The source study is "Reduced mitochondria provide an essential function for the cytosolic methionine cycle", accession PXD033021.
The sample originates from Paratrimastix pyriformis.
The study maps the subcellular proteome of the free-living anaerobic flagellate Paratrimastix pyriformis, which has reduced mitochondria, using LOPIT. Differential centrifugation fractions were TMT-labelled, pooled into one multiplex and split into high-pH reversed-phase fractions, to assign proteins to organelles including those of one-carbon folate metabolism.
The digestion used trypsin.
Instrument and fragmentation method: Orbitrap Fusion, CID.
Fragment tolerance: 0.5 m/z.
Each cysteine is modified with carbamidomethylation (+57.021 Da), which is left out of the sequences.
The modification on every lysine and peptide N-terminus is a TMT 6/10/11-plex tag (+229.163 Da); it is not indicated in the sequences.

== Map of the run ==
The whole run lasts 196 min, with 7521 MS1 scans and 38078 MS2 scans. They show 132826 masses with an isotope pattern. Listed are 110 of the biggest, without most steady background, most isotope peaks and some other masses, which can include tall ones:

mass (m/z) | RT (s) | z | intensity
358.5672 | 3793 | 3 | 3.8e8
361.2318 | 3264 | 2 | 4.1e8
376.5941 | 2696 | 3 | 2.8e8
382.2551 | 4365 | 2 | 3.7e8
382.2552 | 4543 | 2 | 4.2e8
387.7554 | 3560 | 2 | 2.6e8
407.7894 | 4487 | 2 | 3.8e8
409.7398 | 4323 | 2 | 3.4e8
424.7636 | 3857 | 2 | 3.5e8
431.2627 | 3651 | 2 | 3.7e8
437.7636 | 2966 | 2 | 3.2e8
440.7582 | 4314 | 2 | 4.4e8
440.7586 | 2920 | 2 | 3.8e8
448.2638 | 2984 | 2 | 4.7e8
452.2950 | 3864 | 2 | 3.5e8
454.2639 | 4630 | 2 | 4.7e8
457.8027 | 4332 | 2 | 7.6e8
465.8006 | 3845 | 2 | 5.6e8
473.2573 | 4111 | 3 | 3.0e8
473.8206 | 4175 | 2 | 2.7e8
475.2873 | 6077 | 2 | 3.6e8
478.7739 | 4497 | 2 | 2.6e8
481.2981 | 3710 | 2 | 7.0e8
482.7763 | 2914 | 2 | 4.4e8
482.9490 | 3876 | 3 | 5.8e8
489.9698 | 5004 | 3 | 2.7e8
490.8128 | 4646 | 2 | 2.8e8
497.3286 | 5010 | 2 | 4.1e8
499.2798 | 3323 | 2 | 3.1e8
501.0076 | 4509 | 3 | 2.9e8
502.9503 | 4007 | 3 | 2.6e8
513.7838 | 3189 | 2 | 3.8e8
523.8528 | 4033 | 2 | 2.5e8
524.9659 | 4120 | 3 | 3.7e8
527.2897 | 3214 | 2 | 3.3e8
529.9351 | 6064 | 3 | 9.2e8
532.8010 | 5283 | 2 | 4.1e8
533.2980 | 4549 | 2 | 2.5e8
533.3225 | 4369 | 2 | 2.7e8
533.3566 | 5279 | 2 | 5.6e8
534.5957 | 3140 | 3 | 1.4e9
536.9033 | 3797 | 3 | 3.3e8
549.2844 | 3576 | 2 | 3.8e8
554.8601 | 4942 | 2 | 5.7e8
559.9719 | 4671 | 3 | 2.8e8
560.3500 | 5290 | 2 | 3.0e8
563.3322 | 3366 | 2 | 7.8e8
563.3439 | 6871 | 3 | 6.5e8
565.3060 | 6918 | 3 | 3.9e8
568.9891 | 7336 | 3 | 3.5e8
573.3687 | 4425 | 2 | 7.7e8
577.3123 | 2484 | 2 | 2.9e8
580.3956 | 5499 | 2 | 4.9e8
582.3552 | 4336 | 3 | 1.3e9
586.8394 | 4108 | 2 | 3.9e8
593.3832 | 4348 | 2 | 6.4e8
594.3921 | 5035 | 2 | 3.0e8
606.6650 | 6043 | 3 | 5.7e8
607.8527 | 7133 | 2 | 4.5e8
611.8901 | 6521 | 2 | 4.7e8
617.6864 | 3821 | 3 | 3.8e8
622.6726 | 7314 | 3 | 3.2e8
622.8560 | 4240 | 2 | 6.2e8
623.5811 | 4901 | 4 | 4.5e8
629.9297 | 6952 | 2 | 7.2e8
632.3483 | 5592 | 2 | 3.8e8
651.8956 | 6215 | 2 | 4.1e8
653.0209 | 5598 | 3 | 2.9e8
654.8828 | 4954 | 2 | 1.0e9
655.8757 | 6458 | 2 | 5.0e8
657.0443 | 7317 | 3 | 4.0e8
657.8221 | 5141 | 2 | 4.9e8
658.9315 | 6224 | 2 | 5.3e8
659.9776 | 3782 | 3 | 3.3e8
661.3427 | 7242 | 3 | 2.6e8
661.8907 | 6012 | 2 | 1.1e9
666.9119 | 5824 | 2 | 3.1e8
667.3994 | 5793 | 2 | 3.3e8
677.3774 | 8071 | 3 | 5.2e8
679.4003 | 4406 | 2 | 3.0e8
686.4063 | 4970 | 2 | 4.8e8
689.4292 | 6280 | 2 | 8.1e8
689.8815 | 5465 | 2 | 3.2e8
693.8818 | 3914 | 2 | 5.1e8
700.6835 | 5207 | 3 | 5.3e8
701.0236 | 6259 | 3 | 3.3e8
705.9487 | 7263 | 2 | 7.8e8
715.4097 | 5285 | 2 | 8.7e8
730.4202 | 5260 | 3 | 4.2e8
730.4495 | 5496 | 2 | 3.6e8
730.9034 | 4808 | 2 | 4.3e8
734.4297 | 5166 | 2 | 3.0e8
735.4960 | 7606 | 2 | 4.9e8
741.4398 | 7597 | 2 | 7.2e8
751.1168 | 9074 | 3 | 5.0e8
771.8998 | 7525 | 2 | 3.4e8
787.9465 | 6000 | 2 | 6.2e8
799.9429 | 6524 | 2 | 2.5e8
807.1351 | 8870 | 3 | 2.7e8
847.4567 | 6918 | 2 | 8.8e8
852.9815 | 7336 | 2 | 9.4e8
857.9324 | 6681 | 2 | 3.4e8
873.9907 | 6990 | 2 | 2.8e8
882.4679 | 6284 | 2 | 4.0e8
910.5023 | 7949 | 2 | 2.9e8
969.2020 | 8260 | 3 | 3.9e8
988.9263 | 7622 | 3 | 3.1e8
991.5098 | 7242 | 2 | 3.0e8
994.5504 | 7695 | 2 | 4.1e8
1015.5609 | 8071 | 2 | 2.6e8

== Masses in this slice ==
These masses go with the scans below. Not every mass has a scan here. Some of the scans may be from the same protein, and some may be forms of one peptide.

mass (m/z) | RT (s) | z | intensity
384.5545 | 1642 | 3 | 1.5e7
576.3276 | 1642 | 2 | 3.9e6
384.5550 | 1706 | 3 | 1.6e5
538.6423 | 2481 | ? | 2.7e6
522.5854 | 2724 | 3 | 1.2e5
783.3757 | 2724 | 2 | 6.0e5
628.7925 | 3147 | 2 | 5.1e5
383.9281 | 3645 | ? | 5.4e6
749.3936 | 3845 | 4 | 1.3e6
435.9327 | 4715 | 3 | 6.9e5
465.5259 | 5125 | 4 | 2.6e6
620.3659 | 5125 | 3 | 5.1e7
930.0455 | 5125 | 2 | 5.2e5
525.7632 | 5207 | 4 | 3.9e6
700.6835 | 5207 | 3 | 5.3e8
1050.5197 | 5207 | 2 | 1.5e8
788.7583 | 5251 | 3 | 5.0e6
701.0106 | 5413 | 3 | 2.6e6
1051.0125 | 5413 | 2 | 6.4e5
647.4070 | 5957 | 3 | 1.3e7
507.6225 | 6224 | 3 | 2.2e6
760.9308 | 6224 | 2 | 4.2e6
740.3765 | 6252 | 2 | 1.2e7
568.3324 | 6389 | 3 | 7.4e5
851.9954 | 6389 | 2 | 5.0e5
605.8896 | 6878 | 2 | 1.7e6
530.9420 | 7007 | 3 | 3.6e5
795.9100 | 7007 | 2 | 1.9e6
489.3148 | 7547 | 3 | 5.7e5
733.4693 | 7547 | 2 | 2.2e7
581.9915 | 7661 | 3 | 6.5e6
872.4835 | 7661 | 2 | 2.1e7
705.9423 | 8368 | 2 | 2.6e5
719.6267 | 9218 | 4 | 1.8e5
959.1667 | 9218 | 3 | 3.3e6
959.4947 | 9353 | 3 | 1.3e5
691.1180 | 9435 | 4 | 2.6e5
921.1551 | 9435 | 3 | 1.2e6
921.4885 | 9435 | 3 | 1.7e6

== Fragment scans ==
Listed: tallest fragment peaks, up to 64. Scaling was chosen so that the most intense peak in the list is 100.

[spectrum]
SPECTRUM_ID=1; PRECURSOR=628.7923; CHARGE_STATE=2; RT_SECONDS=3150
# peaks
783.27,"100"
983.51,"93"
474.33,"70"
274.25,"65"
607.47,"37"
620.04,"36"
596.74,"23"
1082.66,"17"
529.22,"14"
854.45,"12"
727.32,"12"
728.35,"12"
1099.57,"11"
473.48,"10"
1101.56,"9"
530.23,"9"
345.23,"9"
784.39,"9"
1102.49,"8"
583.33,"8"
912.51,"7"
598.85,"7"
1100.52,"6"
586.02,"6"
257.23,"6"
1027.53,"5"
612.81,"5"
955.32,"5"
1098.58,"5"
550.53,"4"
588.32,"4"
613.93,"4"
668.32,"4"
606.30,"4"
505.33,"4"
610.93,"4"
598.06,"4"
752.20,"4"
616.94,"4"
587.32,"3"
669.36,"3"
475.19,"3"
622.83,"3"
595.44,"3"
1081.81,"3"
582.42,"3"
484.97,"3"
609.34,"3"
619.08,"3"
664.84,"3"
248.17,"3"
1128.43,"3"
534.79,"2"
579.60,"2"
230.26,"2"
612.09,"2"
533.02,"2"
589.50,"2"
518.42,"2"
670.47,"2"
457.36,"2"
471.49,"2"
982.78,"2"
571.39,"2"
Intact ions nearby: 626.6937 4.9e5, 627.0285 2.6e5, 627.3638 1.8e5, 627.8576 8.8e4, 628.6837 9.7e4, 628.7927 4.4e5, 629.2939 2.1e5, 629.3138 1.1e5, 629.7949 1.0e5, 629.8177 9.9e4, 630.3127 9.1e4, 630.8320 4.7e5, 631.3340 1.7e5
Proposed peptide: DCYDAEVR 99%
Source protein: Glycine--tRNA ligase 1 (PAPYR_6672, A0ABQ8UJW9)
Ions assigned: 783.27 (b4); 983.51 (b6); 474.33 (y4); 274.25 (y2); 620.04 (prec-H2O++); 1082.66 (b7); 854.45 (b5); 345.23 (b1); 784.39 (b4 13C); 912.51 (y7); 257.23 (y2-NH3); 668.32 (b3); 505.33 (b2); 475.19 (y4 13C); 571.39 (y5-H2O)

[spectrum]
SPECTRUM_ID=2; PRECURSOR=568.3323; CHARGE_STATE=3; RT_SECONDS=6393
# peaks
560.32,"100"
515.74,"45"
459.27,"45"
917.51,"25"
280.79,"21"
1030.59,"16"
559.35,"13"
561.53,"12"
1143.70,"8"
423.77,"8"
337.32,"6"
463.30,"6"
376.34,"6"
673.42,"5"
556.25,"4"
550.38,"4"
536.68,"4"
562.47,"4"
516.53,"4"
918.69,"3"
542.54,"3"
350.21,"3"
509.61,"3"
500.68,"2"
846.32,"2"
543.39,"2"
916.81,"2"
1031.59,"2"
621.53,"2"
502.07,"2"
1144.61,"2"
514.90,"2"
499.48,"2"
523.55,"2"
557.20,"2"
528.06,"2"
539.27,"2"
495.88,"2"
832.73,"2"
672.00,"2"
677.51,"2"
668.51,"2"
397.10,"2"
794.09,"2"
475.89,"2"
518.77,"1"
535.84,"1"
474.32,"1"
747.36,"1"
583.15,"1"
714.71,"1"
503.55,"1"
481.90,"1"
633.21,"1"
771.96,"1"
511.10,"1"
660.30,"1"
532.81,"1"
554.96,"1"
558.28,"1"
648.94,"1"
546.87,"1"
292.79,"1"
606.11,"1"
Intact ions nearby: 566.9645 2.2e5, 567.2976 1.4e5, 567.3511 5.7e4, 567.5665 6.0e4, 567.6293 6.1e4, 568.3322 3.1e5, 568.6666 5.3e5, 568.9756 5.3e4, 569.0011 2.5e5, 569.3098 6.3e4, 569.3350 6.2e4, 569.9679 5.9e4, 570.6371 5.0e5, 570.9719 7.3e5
Proposed peptide: VCEEVAIIPSK 99%
Source protein: 40S ribosomal protein S17-B (PAPYR_7054, A0ABQ8UDV4)
Ions assigned: 560.32 (y3); 515.74 (b7++); 459.27 (b6++); 917.51 (b6); 280.79 (y3++); 1030.59 (b7); 1143.70 (b8); 423.77 (b5++); 337.32 (y4++); 463.30 (y2); 376.34 (y1); 673.42 (y4); 918.69 (b6 13C); 846.32 (b5); 1031.59 (b7 13C); 1144.61 (b8 13C)

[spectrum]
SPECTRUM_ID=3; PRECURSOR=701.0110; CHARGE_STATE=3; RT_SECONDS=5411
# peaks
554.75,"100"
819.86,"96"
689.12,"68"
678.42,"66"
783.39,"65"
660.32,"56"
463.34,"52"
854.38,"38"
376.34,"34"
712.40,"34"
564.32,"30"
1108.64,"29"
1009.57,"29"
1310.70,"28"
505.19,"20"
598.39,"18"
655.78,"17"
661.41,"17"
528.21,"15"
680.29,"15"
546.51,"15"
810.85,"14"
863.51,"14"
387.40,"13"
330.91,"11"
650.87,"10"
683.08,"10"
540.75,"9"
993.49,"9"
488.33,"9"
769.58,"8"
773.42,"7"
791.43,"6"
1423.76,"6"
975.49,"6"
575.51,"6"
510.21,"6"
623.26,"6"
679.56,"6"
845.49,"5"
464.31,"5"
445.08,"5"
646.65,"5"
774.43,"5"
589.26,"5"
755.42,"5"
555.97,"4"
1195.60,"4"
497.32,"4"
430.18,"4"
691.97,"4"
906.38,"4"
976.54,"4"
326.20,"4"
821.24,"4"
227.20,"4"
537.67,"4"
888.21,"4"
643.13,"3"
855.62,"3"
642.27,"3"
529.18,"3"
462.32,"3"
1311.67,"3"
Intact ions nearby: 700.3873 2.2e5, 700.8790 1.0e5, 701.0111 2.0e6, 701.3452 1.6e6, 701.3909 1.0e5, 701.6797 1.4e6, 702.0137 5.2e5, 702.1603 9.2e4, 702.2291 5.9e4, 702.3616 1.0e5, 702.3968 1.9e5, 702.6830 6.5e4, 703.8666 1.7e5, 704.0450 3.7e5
Proposed peptide: DN[Deamidated]YCPEVSDINTSK 95%
Source protein: 40S ribosomal protein S17-B (PAPYR_7054, A0ABQ8UDV4)
Ions assigned: 554.75 (b7++); 819.86 (b12++); 678.42 (y4); 783.39 (b4); 660.32 (y10++); 463.34 (y2); 854.38 (b13-H2O++); 376.34 (y1); 712.40 (b10++); 564.32 (y3); 1108.64 (b7); 1009.57 (b6); 1310.70 (b9); 505.19 (b6++); 598.39 (b8++); 655.78 (b9++); 810.85 (b12-H2O++); 863.51 (b13++ or b5-NH3); 650.87 (y10-H2O++); 993.49 (y7); 488.33 (y7-H2O++); 769.58 (b11++); 791.43 (y5); 1423.76 (b10); 623.26 (b3); 679.56 (y4 13C); 464.31 (y2 13C); 755.42 (a4); 1195.60 (b8); 497.32 (y7++); 906.38 (y6); 1311.67 (b9 13C)

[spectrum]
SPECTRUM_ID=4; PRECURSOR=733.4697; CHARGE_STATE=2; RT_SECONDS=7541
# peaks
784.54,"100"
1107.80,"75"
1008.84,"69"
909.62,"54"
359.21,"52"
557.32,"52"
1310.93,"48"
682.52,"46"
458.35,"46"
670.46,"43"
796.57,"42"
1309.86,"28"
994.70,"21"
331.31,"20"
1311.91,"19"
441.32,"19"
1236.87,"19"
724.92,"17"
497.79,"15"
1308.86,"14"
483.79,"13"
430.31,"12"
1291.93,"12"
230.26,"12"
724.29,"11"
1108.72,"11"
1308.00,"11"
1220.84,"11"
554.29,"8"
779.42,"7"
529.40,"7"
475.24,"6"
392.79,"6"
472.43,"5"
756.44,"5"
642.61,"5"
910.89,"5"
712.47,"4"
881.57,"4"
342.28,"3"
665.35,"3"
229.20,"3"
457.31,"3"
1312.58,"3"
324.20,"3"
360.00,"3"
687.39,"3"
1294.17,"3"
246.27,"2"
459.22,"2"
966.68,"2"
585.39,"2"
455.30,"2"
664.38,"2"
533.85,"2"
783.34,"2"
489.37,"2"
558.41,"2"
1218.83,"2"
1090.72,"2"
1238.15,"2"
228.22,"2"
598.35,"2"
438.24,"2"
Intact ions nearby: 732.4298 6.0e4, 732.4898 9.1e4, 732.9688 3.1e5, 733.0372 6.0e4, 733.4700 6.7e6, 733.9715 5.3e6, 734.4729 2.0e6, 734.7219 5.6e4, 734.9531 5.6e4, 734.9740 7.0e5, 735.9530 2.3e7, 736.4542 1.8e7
Proposed peptide: EVVLNPILIAR 99%
Source protein: Actin-related protein 2/3 complex subunit 4 (PAPYR_2149, A0ABQ8UVG5)
Ions assigned: 784.54 (b5); 1107.80 (y10); 1008.84 (y9); 909.62 (y8); 359.21 (y3 or b1); 557.32 (b3); 682.52 (y6); 458.35 (b2); 670.46 (b4); 796.57 (y7); 994.70 (b7); 331.31 (a1); 441.32 (b2-NH3); 430.31 (a2); 1291.93 (b10); 724.29 (prec-H2O++); 1108.72 (y10 13C); 1220.84 (b9); 554.29 (y10++); 529.40 (a3); 472.43 (y4); 756.44 (a5); 642.61 (a4); 881.57 (b6); 342.28 (y3-NH3); 229.20 (y2-NH3); 246.27 (y2); 459.22 (b2 13C); 966.68 (a7); 585.39 (y5); 558.41 (b3 13C); 228.22 (y2-H2O)

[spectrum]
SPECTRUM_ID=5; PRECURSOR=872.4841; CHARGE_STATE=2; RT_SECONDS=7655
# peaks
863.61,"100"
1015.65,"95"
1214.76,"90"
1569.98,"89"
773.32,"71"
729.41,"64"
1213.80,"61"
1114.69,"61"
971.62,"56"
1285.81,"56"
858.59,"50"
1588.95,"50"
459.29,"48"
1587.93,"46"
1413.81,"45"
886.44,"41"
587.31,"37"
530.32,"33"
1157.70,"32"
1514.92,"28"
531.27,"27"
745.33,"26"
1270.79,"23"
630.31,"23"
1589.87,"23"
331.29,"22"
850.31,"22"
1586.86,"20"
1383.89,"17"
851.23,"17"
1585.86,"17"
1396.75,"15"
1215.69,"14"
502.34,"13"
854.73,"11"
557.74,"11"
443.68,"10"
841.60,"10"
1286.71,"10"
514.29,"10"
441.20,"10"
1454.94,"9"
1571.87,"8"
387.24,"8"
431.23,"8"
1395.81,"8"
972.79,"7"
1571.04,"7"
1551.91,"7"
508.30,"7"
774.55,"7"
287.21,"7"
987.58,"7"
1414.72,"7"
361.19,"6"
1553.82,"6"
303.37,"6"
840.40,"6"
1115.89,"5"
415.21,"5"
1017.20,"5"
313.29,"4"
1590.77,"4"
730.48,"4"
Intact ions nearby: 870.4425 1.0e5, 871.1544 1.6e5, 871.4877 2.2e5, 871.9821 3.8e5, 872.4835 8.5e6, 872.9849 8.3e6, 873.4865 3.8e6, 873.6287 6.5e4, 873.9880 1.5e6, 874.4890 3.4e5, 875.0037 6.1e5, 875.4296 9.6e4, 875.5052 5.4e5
Proposed peptide: TQAGWIEVVGLADR 99%
Source protein: Glycine--tRNA ligase 1 (PAPYR_6672, A0ABQ8UJW9)
Ions assigned: 863.61 (prec-H2O++); 1015.65 (b7); 1214.76 (y11); 1569.98 (b13); 773.32 (b5); 729.41 (y7); 1213.80 (b9); 1114.69 (b8); 971.62 (y9); 1285.81 (y12); 858.59 (y8); 459.29 (b2); 1413.81 (y13); 886.44 (b6); 587.31 (b4); 530.32 (b3); 1157.70 (y10); 745.33 (a5); 1270.79 (b10); 630.31 (y6); 331.29 (b1); 1383.89 (b11); 1396.75 (y13-NH3); 1215.69 (y11 13C); 502.34 (a3); 841.60 (y8-NH3); 1286.71 (y12 13C); 514.29 (y5-NH3); 441.20 (b2-H2O); 1454.94 (b12); 431.23 (a2); 1395.81 (y13-H2O); 972.79 (y9 13C); 1571.04 (b13 13C); 1551.91 (b13-H2O); 987.58 (a7); 1414.72 (y13 13C); 361.19 (y3); 303.37 (a1); 840.40 (y8-H2O); 730.48 (y7 13C)

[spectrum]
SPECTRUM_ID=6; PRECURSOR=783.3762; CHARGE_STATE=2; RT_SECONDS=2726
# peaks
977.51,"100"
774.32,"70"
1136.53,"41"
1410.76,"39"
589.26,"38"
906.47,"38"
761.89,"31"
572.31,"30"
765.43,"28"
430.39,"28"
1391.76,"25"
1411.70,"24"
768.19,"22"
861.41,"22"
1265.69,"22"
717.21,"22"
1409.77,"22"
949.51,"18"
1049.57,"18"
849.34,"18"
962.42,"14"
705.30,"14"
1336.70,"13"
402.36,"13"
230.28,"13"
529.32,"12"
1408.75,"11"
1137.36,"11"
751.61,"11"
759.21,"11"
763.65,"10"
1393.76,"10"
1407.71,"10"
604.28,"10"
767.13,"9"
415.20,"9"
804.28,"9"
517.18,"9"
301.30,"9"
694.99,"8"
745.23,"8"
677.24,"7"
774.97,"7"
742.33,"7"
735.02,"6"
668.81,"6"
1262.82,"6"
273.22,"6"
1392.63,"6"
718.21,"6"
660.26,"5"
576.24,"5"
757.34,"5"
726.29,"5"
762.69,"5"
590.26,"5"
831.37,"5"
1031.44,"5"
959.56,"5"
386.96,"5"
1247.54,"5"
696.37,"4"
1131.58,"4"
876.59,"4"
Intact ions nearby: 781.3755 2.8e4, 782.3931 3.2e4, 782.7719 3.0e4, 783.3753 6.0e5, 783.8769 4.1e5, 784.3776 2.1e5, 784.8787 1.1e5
Proposed peptide: AESSTGSGAPGMER 99%
Source protein: Ubiquitin-like 1-activating enzyme E1 A (PAPYR_9598, A0ABQ8UAK3)
Ions assigned: 977.51 (b9); 774.32 (prec-H2O++); 1136.53 (y12); 589.26 (y5); 906.47 (b8); 572.31 (y5-NH3); 430.39 (b2); 1391.76 (b13); 861.41 (y9); 1265.69 (y13); 717.21 (y7); 949.51 (a9); 1049.57 (y11); 849.34 (b7); 962.42 (y10); 705.30 (b5); 402.36 (a2); 1137.36 (y12 13C); 604.28 (b4); 804.28 (y8); 517.18 (b3); 301.30 (b1); 677.24 (a5); 1262.82 (b12); 273.22 (a1); 1392.63 (b13 13C); 718.21 (y7 13C); 660.26 (y6); 576.24 (a4); 590.26 (y5 13C); 831.37 (b7-H2O); 1031.44 (y11-H2O); 959.56 (b9-H2O); 1247.54 (y13-H2O); 1131.58 (b11)

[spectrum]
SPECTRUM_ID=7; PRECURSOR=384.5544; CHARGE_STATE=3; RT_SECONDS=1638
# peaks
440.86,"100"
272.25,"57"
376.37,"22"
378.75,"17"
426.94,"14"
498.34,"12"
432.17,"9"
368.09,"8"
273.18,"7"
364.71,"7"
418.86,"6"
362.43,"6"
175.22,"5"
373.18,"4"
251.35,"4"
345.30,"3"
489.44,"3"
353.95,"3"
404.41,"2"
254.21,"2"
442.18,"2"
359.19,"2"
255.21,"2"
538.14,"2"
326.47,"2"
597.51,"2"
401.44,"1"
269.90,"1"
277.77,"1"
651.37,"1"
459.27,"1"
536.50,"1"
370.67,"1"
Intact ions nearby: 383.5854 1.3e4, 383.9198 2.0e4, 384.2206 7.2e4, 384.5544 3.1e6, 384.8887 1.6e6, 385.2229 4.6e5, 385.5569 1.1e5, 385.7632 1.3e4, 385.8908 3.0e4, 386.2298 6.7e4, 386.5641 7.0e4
Proposed peptide: DRLHEPR 99%
Source protein: 40S ribosomal protein S17-B (PAPYR_7054, A0ABQ8UDV4)
Ions assigned: 440.86 (b5++); 272.25 (y2); 376.37 (b4++); 378.75 (prec-H2O+++); 432.17 (b5-H2O++ or b5-NH3++); 175.22 (y1); 345.30 (b1); 489.44 (b6++); 404.41 (y6++); 254.21 (y2-H2O)

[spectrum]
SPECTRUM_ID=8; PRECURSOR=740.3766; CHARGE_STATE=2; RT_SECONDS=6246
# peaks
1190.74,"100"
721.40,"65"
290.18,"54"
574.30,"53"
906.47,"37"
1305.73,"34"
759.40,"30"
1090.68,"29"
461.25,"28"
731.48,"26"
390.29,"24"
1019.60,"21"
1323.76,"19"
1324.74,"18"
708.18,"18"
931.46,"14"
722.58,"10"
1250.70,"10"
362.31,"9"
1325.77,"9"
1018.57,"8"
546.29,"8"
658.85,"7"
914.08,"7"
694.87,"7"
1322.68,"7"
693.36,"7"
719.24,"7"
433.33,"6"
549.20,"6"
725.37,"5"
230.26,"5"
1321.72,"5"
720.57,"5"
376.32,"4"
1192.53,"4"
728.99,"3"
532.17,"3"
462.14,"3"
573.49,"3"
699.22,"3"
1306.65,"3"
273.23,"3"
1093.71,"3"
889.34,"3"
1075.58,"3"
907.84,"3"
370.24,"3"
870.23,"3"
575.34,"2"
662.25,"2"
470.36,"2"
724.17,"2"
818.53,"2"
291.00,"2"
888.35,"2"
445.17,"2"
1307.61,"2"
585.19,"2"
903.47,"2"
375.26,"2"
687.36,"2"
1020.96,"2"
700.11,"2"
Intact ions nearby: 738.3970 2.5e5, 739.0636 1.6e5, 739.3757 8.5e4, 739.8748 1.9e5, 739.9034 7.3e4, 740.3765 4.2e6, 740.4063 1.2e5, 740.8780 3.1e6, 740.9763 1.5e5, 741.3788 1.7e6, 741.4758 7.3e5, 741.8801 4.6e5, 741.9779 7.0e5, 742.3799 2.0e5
Proposed peptide: CAIFPLSGDDR 99%
Source protein: Glycine--tRNA ligase 1 (PAPYR_6672, A0ABQ8UJW9)
Ions assigned: 1190.74 (b9); 721.40 (b4); 290.18 (y2); 574.30 (b3); 906.47 (y8); 1305.73 (b10); 759.40 (y7); 1090.68 (y10); 461.25 (b2); 731.48 (prec-H2O++); 390.29 (b1); 1019.60 (y9); 931.46 (b6); 722.58 (b4 13C); 362.31 (a1); 1018.57 (b7); 546.29 (a3); 693.36 (a4); 433.33 (a2); 549.20 (y5); 532.17 (y5-NH3); 1306.65 (b10 13C); 273.23 (y2-NH3); 889.34 (y8-NH3); 1075.58 (b8); 575.34 (b3 13C); 662.25 (y6); 818.53 (b5); 888.35 (y8-H2O)

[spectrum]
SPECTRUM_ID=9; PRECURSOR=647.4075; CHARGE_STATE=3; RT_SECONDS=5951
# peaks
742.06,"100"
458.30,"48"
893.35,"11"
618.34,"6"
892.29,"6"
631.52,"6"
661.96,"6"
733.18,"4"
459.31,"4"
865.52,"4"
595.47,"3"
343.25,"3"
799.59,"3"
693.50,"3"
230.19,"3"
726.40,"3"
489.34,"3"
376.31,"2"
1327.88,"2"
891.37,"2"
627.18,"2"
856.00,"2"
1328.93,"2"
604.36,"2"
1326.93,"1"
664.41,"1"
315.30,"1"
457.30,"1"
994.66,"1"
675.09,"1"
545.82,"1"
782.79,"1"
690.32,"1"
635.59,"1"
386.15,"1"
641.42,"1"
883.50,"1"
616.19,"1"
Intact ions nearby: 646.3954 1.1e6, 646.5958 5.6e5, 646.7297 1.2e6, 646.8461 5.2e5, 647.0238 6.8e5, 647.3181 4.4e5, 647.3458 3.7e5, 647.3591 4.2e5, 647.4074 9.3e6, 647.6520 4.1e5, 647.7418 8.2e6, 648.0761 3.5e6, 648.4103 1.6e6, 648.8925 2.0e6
Proposed peptide: LDPPVVKDELK 99%
Source protein: Glycine--tRNA ligase 1 (PAPYR_6672, A0ABQ8UJW9)
Ions assigned: 742.06 (y9++); 458.30 (b2); 618.34 (y3); 661.96 (b8++); 733.18 (y9-H2O++); 459.31 (b2 13C); 343.25 (b1); 799.59 (y10++); 693.50 (y8++); 726.40 (b9++); 489.34 (y2); 376.31 (y1)

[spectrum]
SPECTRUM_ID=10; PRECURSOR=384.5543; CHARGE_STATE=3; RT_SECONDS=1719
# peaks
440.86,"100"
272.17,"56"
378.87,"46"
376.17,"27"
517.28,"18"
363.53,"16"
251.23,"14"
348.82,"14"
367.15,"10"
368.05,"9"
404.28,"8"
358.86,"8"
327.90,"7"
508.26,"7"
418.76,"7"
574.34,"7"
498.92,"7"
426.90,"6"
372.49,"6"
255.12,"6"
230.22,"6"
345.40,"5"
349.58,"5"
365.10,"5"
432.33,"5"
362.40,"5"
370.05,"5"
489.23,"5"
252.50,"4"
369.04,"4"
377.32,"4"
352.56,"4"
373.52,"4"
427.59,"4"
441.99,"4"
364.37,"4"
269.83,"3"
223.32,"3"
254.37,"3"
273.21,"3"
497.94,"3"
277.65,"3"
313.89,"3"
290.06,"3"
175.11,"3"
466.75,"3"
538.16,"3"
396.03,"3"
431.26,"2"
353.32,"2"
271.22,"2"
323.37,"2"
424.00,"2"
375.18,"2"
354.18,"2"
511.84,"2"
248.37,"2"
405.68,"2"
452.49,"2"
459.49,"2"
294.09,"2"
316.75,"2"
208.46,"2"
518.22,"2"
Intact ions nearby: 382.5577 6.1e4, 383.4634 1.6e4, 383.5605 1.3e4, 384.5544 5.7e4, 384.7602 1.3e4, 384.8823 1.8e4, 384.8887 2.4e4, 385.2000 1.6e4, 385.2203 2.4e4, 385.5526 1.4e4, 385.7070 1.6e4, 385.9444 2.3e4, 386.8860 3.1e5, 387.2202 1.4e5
Same precursor as scan 7. Recurring here: scan 7's b4++, b5++, y1, y2 and y6++.
Proposed peptide: DRLHEPR 98%
Source protein: 40S ribosomal protein S17-B (PAPYR_7054, A0ABQ8UDV4)
Ions assigned: 440.86 (b5++); 272.17 (y2); 378.87 (prec-H2O+++); 376.17 (b4++); 251.23 (b2++ or b4+++); 367.15 (b4-H2O++); 404.28 (y6++); 175.11 (y1)

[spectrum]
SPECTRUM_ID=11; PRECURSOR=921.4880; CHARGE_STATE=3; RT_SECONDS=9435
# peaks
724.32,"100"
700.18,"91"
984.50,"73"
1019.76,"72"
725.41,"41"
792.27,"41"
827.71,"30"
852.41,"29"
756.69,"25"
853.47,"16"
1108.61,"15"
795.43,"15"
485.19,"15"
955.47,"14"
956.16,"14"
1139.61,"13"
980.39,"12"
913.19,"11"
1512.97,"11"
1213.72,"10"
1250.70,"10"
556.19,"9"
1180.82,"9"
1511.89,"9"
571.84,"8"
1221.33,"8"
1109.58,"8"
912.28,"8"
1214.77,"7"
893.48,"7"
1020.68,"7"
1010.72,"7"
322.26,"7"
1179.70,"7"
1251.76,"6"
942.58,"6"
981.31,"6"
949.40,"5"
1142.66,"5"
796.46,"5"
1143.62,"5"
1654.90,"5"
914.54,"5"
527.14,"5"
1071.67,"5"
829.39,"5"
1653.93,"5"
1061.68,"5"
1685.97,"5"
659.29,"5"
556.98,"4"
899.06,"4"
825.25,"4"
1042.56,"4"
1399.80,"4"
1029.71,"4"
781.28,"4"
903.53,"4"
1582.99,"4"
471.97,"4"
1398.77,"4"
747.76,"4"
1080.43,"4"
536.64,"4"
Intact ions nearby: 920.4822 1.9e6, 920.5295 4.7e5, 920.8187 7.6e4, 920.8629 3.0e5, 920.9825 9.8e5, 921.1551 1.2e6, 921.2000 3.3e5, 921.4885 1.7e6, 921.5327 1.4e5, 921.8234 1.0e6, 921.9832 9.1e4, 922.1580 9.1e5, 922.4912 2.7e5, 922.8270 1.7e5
Proposed peptide: GATAEGLLEAANALAAQQGAPAAYFR isolated at M+1 90% / GATAEGLLEAAN[Deamidated]ALAAQQGAPAAYFR 10%
The 1 Da shift has two readings: isotope or deamidation.
Source protein: Ubiquitin-like 1-activating enzyme E1 A (PAPYR_9598, A0ABQ8UAK3)
Ions assigned, assuming the first: 724.32 (y6); 700.18 (b13++); 984.50 (b19++); 1019.76 (b20++); 725.41 (y6 13C); 792.27 (b15++); 827.71 (b16++); 852.41 (y8); 756.69 (b14++); 853.47 (y8 13C); 1108.61 (y10); 795.43 (y7); 485.19 (y3); 955.47 (b18++); 980.39 (y9); 1512.97 (b14 13C); 1213.72 (b11); 1250.70 (y12); 556.19 (y4); 1511.89 (b14); 571.84 (b10++); 1109.58 (y10 13C); 1214.77 (b11 13C); 1010.72 (b20-H2O++); 322.26 (y2); 1179.70 (y11); 1251.76 (y12 13C); 942.58 (b8); 981.31 (y9 13C); 1142.66 (b10); 796.46 (y7 13C); 1654.90 (b16 13C); 914.54 (a8); 1071.67 (b9); 829.39 (b7); 1653.93 (b16); 659.29 (b5); 1399.80 (b13 13C); 1582.99 (b15); 1398.77 (b13)

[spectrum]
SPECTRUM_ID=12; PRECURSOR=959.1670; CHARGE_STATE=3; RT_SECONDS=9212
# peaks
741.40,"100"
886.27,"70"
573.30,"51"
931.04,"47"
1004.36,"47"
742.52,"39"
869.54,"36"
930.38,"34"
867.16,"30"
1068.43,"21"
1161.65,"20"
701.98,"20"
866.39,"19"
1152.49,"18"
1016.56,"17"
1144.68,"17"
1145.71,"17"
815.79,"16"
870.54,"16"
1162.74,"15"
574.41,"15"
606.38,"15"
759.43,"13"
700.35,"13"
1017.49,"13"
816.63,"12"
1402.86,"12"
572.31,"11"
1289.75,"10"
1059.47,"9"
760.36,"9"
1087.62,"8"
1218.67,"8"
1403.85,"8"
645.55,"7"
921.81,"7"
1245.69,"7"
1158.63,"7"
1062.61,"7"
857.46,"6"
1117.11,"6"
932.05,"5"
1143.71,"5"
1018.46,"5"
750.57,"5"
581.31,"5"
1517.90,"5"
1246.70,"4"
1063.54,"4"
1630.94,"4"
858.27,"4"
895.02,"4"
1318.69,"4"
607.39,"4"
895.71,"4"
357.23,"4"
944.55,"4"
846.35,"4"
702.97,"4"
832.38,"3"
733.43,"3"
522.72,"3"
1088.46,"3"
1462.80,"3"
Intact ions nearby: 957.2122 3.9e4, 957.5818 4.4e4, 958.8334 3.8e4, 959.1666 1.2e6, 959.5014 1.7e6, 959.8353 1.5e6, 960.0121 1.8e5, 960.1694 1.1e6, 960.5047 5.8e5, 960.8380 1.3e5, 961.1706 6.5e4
Proposed peptide: TFGAPEETVQLDLTGAFQPAPGPFR 99%
Source protein: Long chain acyl-CoA synthetase 7 (PAPYR_4193, A0ABQ8UP42)
Ions assigned: 741.40 (y7); 886.27 (b15-H2O++); 573.30 (y5); 1004.36 (b17++); 742.52 (y7 13C); 869.54 (y8); 930.38 (b16++); 1068.43 (b18++); 1161.65 (b9); 701.98 (b11++); 866.39 (b14++); 1152.49 (b20++); 1016.56 (y9); 1144.68 (y11); 815.79 (b13++); 870.54 (y8 13C); 1162.74 (b9 13C); 574.41 (y5 13C); 606.38 (b4); 759.43 (b12++); 1017.49 (y9 13C); 1402.86 (b11); 1289.75 (b10); 1087.62 (y10); 1403.85 (b11 13C); 1245.69 (y12); 1062.61 (b8); 750.57 (b12-H2O++); 1517.90 (b12); 1246.70 (y12 13C); 1063.54 (b8 13C); 1630.94 (b13); 895.02 (b15++); 607.39 (b4 13C); 832.38 (b6); 1088.46 (y10 13C)

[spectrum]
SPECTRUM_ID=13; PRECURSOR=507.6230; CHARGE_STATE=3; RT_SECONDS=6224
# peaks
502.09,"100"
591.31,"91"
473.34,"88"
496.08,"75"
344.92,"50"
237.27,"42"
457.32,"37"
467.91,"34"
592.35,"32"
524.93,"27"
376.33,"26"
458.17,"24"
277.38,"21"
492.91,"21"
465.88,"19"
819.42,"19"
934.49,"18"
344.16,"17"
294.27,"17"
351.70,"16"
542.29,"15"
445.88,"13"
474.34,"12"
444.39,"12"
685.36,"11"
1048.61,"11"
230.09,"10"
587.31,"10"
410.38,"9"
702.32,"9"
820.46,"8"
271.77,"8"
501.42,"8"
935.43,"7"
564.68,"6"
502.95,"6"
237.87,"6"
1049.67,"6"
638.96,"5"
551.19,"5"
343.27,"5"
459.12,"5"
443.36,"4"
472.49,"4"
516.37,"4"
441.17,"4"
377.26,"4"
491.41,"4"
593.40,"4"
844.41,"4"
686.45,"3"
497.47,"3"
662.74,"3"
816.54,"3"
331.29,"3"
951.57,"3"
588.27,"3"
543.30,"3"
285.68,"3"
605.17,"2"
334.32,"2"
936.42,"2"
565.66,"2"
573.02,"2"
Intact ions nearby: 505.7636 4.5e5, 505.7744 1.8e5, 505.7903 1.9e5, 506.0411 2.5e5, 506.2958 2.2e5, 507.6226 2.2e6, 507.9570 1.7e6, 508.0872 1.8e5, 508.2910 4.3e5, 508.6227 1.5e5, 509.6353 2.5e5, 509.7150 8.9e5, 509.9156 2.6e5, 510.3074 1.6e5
Proposed peptide: TIFPMDNPK 99%
Source protein: Long chain acyl-CoA synthetase 7 (PAPYR_4193, A0ABQ8UP42)
Ions assigned: 591.31 (b3); 473.34 (y2); 344.92 (b4++); 237.27 (y2++); 467.91 (b6++); 592.35 (b3 13C); 524.93 (b7++); 376.33 (y1); 465.88 (y6++); 819.42 (b5); 934.49 (b6); 294.27 (y3++); 351.70 (y4++); 474.34 (y2 13C); 444.39 (b2); 685.36 (y4-NH3); 1048.61 (b7); 587.31 (y3); 410.38 (b5++); 702.32 (y4); 820.46 (b5 13C); 935.43 (b6 13C); 1049.67 (b7 13C); 377.26 (y1 13C); 686.45 (y4-NH3 13C); 331.29 (b1); 588.27 (y3 13C)

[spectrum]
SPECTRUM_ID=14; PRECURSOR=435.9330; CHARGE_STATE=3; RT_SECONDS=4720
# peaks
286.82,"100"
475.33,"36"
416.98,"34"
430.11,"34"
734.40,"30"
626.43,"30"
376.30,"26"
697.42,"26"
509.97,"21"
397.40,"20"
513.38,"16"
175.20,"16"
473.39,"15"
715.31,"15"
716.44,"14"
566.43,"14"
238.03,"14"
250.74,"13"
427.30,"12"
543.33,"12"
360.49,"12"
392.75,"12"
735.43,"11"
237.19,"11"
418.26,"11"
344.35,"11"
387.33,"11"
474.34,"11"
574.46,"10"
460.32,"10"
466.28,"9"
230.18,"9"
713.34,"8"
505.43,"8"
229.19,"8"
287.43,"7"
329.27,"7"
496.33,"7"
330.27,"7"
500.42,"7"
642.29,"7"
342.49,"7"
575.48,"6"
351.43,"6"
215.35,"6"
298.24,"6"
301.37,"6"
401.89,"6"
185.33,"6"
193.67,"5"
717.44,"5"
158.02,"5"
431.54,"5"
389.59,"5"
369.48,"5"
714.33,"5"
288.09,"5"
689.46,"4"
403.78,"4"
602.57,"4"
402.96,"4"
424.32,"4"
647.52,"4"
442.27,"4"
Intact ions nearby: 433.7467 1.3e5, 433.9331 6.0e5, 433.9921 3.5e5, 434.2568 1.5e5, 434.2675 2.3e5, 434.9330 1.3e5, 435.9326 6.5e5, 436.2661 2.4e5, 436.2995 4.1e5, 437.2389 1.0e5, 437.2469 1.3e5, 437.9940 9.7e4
Proposed peptide: RADSFIVLR 99%
Source protein: Actin-related protein 2/3 complex subunit 4 (PAPYR_2149, A0ABQ8UVG5)
Ions assigned: 286.82 (b3++); 430.11 (prec-H2O+++); 734.40 (y6); 509.97 (b7++); 175.20 (y1); 566.43 (b8++); 250.74 (y4++); 735.43 (y6 13C); 387.33 (y3); 460.32 (b6++); 500.42 (y4); 288.09 (y2); 403.78 (b5++); 647.52 (y5)

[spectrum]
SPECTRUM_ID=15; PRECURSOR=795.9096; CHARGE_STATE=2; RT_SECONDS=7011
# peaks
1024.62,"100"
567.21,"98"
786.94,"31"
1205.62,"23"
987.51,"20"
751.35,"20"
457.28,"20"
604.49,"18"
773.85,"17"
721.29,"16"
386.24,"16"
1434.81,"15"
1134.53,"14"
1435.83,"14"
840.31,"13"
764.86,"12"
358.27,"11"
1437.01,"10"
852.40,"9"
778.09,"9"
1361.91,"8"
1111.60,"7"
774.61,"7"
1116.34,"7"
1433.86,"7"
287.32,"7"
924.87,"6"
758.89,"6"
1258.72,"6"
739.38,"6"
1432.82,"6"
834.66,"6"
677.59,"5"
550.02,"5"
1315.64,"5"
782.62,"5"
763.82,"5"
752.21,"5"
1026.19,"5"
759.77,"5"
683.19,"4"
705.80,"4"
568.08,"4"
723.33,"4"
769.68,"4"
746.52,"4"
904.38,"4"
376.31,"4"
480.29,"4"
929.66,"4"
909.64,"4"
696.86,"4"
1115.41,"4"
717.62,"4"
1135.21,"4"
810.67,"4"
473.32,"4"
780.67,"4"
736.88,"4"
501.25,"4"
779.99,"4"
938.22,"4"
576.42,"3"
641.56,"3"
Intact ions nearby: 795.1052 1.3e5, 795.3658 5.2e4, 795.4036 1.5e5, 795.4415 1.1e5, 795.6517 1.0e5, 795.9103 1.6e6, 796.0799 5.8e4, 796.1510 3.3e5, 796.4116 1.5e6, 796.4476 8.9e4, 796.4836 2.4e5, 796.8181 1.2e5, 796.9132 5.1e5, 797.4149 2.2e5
Proposed peptide: GVAFFTGDSFGTR 99%
Source protein: Ubiquitin-like 1-activating enzyme E1 A (PAPYR_9598, A0ABQ8UAK3)
Ions assigned: 1024.62 (b8); 567.21 (y5); 786.94 (prec-H2O++); 1205.62 (y11); 987.51 (y9); 751.35 (b5); 457.28 (b3); 604.49 (b4); 721.29 (y7-H2O); 386.24 (b2); 1134.53 (y10); 840.31 (y8); 358.27 (a2); 852.40 (b6); 1111.60 (b9); 287.32 (b1); 1258.72 (b10); 739.38 (y7); 1315.64 (b11); 752.21 (b5 13C); 568.08 (y5 13C); 723.33 (a5); 480.29 (y4); 909.64 (b7); 576.42 (a4)

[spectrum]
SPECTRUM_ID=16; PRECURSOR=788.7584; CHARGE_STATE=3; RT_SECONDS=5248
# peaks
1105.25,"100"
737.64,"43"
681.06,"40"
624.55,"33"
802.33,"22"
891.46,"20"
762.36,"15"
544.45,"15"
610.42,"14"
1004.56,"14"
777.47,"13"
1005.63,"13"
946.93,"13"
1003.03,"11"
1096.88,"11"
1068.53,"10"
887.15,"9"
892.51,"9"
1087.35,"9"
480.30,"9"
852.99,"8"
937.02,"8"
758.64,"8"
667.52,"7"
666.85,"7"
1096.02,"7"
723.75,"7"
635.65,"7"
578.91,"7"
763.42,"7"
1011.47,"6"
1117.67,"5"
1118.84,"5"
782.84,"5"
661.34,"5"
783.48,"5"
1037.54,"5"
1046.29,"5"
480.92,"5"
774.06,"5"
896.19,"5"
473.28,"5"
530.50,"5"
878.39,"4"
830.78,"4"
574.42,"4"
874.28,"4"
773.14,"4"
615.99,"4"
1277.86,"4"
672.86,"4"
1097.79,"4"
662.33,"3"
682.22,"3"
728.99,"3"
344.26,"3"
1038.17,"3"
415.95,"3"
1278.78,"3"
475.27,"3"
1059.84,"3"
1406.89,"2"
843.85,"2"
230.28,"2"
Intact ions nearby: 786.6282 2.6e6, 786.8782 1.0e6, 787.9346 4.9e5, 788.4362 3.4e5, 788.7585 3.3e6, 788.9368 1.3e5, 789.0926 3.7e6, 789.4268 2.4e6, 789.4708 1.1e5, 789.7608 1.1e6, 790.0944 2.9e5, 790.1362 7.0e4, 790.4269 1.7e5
Proposed peptide: NEKEQCLIETSVNSVR 99%
Source protein: Actin-related protein 2/3 complex subunit 4 (PAPYR_2149, A0ABQ8UVG5)
Ions assigned: 737.64 (b8++); 681.06 (b7++); 624.55 (b6++); 802.33 (b9++ or a3); 891.46 (y8); 762.36 (y7); 544.45 (b5++); 1004.56 (y9); 946.93 (y14++); 887.15 (b11-H2O++); 892.51 (y8 13C); 1087.35 (b5 or b15-NH3++); 480.30 (b4++); 763.42 (y7 13C); 1117.67 (y10); 782.84 (prec-H2O+++); 661.34 (y6); 1046.29 (b14++); 896.19 (b11++); 473.28 (b2); 574.42 (y5); 415.95 (b3++); 475.27 (y4)

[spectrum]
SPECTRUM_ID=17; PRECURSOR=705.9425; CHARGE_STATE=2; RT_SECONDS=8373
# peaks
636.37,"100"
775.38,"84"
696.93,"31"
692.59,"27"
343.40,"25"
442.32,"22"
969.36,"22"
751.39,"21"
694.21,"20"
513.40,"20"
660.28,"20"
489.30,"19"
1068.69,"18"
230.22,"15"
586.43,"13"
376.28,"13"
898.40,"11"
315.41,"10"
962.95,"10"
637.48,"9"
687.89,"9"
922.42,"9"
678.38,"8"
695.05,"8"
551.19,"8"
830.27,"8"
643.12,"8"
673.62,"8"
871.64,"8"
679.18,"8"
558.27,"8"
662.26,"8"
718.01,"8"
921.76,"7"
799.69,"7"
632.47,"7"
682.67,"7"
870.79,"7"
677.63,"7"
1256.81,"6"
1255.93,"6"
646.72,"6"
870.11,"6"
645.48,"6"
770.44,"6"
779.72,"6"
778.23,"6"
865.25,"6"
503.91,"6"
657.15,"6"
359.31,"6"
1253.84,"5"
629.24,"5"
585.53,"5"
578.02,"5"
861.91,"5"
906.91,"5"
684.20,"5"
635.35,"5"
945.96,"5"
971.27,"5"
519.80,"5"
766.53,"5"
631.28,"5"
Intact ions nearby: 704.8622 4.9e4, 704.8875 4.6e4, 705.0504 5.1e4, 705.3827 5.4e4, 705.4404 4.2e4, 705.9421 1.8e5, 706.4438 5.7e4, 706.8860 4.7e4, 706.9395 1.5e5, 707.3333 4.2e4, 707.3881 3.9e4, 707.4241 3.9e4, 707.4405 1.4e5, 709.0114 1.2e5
Proposed peptide: IVAFN[Deamidated]FLK 99%
Source protein: Actin-related protein 2/3 complex subunit 4 (PAPYR_2149, A0ABQ8UVG5)
Ions assigned: 636.37 (y3); 775.38 (b5); 696.93 (prec-H2O++); 343.40 (b1); 442.32 (b2); 969.36 (y6); 751.39 (y4); 513.40 (b3); 660.28 (b4); 489.30 (y2); 1068.69 (y7); 376.28 (y1); 898.40 (y5); 315.41 (a1); 637.48 (y3 13C); 922.42 (b6); 632.47 (a4); 359.31 (y1-NH3)

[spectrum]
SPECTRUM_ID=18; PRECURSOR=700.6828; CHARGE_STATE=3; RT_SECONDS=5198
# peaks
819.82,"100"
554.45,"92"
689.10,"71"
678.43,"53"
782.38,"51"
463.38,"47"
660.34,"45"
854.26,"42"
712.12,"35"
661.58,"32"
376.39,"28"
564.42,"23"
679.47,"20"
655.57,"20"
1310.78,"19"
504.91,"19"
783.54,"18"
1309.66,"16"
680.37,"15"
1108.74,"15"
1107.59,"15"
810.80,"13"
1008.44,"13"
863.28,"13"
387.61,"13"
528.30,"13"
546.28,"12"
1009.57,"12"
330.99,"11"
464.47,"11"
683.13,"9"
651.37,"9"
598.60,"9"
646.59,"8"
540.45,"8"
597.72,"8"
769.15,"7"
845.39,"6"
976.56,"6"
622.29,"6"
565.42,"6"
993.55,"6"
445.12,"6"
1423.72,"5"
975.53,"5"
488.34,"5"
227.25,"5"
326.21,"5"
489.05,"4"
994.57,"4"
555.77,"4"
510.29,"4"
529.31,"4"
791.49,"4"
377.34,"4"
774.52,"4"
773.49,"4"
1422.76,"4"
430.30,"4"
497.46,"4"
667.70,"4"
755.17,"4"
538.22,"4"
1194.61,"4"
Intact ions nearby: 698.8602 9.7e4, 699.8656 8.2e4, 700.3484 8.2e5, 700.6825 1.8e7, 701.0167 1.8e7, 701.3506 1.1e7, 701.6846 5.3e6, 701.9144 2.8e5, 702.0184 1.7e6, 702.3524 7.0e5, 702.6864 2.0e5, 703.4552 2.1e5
Against scan 3, the neutral mass is about 0.98 Da lighter. Shared peaks include that scan's y1, y2, y3, y4, y5, y7, y7++ and y10++.
Proposed peptide: DNYCPEVSDINTSK 99%
Source protein: 40S ribosomal protein S17-B (PAPYR_7054, A0ABQ8UDV4)
Ions assigned: 819.82 (b12++); 554.45 (b7++); 678.43 (y4); 782.38 (b4); 463.38 (y2); 660.34 (y10++); 854.26 (b13-H2O++); 712.12 (b10++); 376.39 (y1); 564.42 (y3); 679.47 (y4 13C); 655.57 (b9++); 504.91 (b6++); 783.54 (b4 13C); 1309.66 (b9); 1107.59 (b7); 1008.44 (b6); 863.28 (b13++); 464.47 (y2 13C); 646.59 (b9-H2O++); 769.15 (b11++); 976.56 (y7-NH3); 622.29 (b3); 565.42 (y3 13C); 993.55 (y7); 488.34 (y7-H2O++); 994.57 (y7 13C); 791.49 (y5); 377.34 (y1 13C); 774.52 (y5-NH3); 773.49 (y5-H2O); 1422.76 (b10); 497.46 (y7++); 1194.61 (b8)

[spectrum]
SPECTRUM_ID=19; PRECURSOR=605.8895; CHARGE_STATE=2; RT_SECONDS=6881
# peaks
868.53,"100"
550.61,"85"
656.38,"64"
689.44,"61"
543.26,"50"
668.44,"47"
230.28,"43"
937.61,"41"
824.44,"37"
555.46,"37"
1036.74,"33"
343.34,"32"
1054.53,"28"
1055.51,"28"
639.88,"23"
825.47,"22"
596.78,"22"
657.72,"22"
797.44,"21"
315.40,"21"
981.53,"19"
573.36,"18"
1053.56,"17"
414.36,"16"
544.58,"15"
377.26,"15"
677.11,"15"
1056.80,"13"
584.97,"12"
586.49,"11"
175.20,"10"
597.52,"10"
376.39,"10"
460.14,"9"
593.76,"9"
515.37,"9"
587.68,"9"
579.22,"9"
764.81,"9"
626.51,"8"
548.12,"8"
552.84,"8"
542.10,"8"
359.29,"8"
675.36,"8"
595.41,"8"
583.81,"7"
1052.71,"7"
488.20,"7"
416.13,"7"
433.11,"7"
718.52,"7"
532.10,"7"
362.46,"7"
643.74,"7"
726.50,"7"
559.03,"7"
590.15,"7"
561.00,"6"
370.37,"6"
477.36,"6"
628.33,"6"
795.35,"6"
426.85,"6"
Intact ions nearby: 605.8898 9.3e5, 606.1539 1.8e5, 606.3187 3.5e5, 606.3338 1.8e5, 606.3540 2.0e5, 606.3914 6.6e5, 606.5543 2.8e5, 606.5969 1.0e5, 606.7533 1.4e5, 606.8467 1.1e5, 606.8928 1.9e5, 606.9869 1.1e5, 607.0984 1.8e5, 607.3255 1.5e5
Proposed peptide: IAELPALVR 99%
Source protein: Glycine--tRNA ligase 1 (PAPYR_6672, A0ABQ8UJW9)
Ions assigned: 868.53 (y8); 656.38 (b4); 543.26 (b3); 668.44 (y6); 937.61 (b7); 824.44 (b6); 555.46 (y5); 1036.74 (b8); 343.34 (b1); 825.47 (b6 13C); 596.78 (prec-H2O++); 797.44 (y7); 315.40 (a1); 414.36 (b2); 175.20 (y1); 515.37 (a3); 370.37 (y3-NH3); 628.33 (a4)

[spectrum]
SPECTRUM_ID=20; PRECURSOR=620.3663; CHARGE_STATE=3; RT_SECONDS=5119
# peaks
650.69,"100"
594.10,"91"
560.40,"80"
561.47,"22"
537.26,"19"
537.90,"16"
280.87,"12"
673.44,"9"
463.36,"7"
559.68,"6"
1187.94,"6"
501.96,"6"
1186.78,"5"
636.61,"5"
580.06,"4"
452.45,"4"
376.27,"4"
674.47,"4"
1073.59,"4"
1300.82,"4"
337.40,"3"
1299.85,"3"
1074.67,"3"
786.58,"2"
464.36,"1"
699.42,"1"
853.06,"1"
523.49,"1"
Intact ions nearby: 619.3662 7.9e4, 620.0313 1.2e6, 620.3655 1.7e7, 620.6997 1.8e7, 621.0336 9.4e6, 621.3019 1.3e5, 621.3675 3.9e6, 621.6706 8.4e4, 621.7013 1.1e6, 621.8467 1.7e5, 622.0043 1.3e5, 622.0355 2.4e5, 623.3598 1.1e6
Against scan 2, this peptide measures about 156.10 Da heavier. Recurring here: that scan's y1, y2, y3, y3++, y4 and y4++. Moved by the same mass, divided by the ion's charge: scan 2's b5++ to 501.96 (b6++ here), b6 to 1073.59 (b7 here), b6++ to 537.26 (b7++ here), b7 to 1186.78 (b8 here), b7++ to 594.10 (b8++ here).
Proposed peptide: RVCEEVAIIPSK 99%
Source protein: 40S ribosomal protein S17-B (PAPYR_7054, A0ABQ8UDV4)
Ions assigned: 650.69 (b9++); 594.10 (b8++); 560.40 (y3); 561.47 (y3 13C); 537.26 (b7++); 280.87 (y3++); 673.44 (y4); 463.36 (y2); 501.96 (b6++); 1186.78 (b8); 452.45 (b5++); 376.27 (y1); 674.47 (y4 13C); 1073.59 (b7); 337.40 (y4++); 1299.85 (b9); 1074.67 (b7 13C); 786.58 (y5); 464.36 (y2 13C)

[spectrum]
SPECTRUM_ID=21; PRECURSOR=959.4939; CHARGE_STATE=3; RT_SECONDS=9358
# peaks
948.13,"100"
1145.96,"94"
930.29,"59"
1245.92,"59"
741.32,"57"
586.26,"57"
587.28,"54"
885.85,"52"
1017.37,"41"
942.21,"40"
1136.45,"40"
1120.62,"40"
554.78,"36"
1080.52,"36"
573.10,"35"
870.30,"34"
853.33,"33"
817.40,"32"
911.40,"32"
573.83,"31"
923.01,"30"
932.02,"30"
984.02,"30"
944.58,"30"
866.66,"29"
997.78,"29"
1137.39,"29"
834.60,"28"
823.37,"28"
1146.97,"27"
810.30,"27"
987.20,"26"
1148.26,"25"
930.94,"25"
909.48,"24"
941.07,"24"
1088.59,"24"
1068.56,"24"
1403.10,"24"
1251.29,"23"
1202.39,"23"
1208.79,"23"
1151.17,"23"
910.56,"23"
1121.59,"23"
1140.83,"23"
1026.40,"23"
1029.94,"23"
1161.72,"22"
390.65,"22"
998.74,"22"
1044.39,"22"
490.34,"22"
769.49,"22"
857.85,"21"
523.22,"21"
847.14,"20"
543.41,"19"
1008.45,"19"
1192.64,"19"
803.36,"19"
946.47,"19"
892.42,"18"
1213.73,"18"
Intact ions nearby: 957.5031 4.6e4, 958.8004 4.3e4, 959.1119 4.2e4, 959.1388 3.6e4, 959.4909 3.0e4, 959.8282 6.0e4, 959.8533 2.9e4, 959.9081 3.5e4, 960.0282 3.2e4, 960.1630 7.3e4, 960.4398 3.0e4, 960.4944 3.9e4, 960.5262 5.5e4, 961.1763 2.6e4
Compared with scan 12, this peptide measures about 0.98 Da heavier. The peaks in common include scan 12's b14++, b16++, b18++, y5 and y7.
Proposed peptide: TFGAPEETVQLDLTGAFQ[Deamidated]PAPGPFR 90%
Source protein: Long chain acyl-CoA synthetase 7 (PAPYR_4193, A0ABQ8UP42)
Ions assigned: 930.29 (b16++); 741.32 (y7); 885.85 (b15-H2O++); 1017.37 (y9); 1136.45 (y21++); 573.10 (y5); 870.30 (y8); 853.33 (y8-NH3); 866.66 (b14++); 1068.56 (b18++); 1044.39 (b8-H2O)

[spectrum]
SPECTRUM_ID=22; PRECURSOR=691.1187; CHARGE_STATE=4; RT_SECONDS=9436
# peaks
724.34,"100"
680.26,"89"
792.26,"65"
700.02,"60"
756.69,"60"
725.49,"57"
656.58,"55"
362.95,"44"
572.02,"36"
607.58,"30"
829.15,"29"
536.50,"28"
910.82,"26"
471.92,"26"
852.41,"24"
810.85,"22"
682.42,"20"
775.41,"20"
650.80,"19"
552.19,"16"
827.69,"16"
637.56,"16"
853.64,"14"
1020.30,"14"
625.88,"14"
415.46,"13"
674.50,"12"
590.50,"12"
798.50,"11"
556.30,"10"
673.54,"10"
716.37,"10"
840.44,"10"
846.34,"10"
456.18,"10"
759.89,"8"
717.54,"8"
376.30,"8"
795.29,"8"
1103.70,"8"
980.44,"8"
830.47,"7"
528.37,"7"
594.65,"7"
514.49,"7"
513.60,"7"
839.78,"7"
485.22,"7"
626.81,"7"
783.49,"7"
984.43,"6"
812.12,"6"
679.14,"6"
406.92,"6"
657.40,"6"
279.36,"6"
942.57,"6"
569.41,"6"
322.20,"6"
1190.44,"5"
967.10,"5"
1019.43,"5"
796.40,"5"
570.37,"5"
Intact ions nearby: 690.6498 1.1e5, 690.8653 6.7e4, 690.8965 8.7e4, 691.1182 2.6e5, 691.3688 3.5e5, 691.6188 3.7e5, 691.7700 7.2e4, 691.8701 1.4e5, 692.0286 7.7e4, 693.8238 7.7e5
Proposed peptide: GATAEGLLEAANALAAQQGAPAAYFR 99%
Source protein: Ubiquitin-like 1-activating enzyme E1 A (PAPYR_9598, A0ABQ8UAK3)
Ions assigned: 724.34 (y6); 792.26 (b15++); 700.02 (b13++); 756.69 (b14++); 725.49 (y6 13C); 362.95 (y6++); 572.02 (b10++); 536.50 (b9++); 910.82 (y18++); 471.92 (b8++); 852.41 (y8); 810.85 (y16++); 682.42 (y13++); 827.69 (b16++); 625.88 (y12++); 590.50 (y11++); 556.30 (y4); 716.37 (b6); 846.34 (y17++); 795.29 (y7); 1103.70 (b22++); 980.44 (y9); 485.22 (y3); 942.57 (b8); 322.20 (y2); 967.10 (y19++); 1019.43 (b20++); 796.40 (y7 13C)

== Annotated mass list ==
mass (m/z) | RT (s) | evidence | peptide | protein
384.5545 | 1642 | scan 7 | DRLHEPR | 40S ribosomal protein S17-B (A0ABQ8UDV4)
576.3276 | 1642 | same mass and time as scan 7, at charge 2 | DRLHEPR | 40S ribosomal protein S17-B (A0ABQ8UDV4)
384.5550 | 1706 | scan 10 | DRLHEPR | 40S ribosomal protein S17-B (A0ABQ8UDV4)
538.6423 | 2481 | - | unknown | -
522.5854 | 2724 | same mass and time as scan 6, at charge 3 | AESSTGSGAPGMER | Ubiquitin-like 1-activating enzyme E1 A (A0ABQ8UAK3)
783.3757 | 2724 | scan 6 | AESSTGSGAPGMER | Ubiquitin-like 1-activating enzyme E1 A (A0ABQ8UAK3)
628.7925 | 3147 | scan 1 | DCYDAEVR | Glycine--tRNA ligase 1 (A0ABQ8UJW9)
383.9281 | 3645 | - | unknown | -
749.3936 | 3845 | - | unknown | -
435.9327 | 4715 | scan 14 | RADSFIVLR | Actin-related protein 2/3 complex subunit 4 (A0ABQ8UVG5)
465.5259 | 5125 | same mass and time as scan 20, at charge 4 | RVCEEVAIIPSK | 40S ribosomal protein S17-B (A0ABQ8UDV4)
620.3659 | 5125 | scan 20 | RVCEEVAIIPSK | 40S ribosomal protein S17-B (A0ABQ8UDV4)
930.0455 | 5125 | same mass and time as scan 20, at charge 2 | RVCEEVAIIPSK | 40S ribosomal protein S17-B (A0ABQ8UDV4)
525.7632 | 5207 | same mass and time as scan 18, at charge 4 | DNYCPEVSDINTSK | 40S ribosomal protein S17-B (A0ABQ8UDV4)
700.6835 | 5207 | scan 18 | DNYCPEVSDINTSK | 40S ribosomal protein S17-B (A0ABQ8UDV4)
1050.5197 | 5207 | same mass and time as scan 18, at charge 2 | DNYCPEVSDINTSK | 40S ribosomal protein S17-B (A0ABQ8UDV4)
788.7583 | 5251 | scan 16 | NEKEQCLIETSVNSVR | Actin-related protein 2/3 complex subunit 4 (A0ABQ8UVG5)
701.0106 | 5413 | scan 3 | DN[Deamidated]YCPEVSDINTSK | 40S ribosomal protein S17-B (A0ABQ8UDV4)
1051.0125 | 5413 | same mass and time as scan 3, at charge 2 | DN[Deamidated]YCPEVSDINTSK | 40S ribosomal protein S17-B (A0ABQ8UDV4)
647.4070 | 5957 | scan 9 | LDPPVVKDELK | Glycine--tRNA ligase 1 (A0ABQ8UJW9)
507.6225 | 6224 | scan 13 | TIFPMDNPK | Long chain acyl-CoA synthetase 7 (A0ABQ8UP42)
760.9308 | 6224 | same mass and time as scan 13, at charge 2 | TIFPMDNPK | Long chain acyl-CoA synthetase 7 (A0ABQ8UP42)
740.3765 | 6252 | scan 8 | CAIFPLSGDDR | Glycine--tRNA ligase 1 (A0ABQ8UJW9)
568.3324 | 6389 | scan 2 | VCEEVAIIPSK | 40S ribosomal protein S17-B (A0ABQ8UDV4)
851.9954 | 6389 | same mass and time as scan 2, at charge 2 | VCEEVAIIPSK | 40S ribosomal protein S17-B (A0ABQ8UDV4)
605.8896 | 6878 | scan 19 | IAELPALVR | Glycine--tRNA ligase 1 (A0ABQ8UJW9)
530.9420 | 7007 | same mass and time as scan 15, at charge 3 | GVAFFTGDSFGTR | Ubiquitin-like 1-activating enzyme E1 A (A0ABQ8UAK3)
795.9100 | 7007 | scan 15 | GVAFFTGDSFGTR | Ubiquitin-like 1-activating enzyme E1 A (A0ABQ8UAK3)
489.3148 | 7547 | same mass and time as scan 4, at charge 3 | EVVLNPILIAR | Actin-related protein 2/3 complex subunit 4 (A0ABQ8UVG5)
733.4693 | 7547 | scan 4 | EVVLNPILIAR | Actin-related protein 2/3 complex subunit 4 (A0ABQ8UVG5)
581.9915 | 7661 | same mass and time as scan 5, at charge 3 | TQAGWIEVVGLADR | Glycine--tRNA ligase 1 (A0ABQ8UJW9)
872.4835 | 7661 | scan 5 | TQAGWIEVVGLADR | Glycine--tRNA ligase 1 (A0ABQ8UJW9)
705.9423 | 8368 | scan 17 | IVAFN[Deamidated]FLK | Actin-related protein 2/3 complex subunit 4 (A0ABQ8UVG5)
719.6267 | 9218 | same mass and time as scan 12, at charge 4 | TFGAPEETVQLDLTGAFQPAPGPFR | Long chain acyl-CoA synthetase 7 (A0ABQ8UP42)
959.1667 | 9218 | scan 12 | TFGAPEETVQLDLTGAFQPAPGPFR | Long chain acyl-CoA synthetase 7 (A0ABQ8UP42)
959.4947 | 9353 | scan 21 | TFGAPEETVQLDLTGAFQ[Deamidated]PAPGPFR | Long chain acyl-CoA synthetase 7 (A0ABQ8UP42)
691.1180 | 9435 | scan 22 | GATAEGLLEAANALAAQQGAPAAYFR | Ubiquitin-like 1-activating enzyme E1 A (A0ABQ8UAK3)
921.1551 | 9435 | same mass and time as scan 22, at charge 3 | GATAEGLLEAANALAAQQGAPAAYFR | Ubiquitin-like 1-activating enzyme E1 A (A0ABQ8UAK3)
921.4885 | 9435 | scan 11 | GATAEGLLEAANALAAQQGAPAAYFR isolated at M+1 | Ubiquitin-like 1-activating enzyme E1 A (A0ABQ8UAK3)

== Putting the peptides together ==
- Scans 1, 5, 8, 9 and 19: 5 peptides of Glycine--tRNA ligase 1 (PAPYR_6672, A0ABQ8UJW9). These scans cover residues 145-166, 188-198, 353-363 and 439-447 of its 473 residues.
- Scans 2, 3, 7, 10, 18 and 20: 4 peptides of 40S ribosomal protein S17-B (PAPYR_7054, A0ABQ8UDV4). These scans cover residues 235-246, 284-297 and 338-344 of its 353 residues.
- Scans 4, 14, 16 and 17: 4 peptides of Actin-related protein 2/3 complex subunit 4 (PAPYR_2149, A0ABQ8UVG5). These scans cover residues 541-567, 593-601 and 655-662 of its 666 residues.
- Scans 6, 11, 15 and 22: 3 peptides of Ubiquitin-like 1-activating enzyme E1 A (PAPYR_9598, A0ABQ8UAK3). These scans cover residues 166-178, 222-235 and 413-438 of its 566 residues.
- Scans 12, 13 and 21: 2 peptides of Long chain acyl-CoA synthetase 7 (PAPYR_4193, A0ABQ8UP42). These scans cover residues 151-159 and 450-474 of its 972 residues.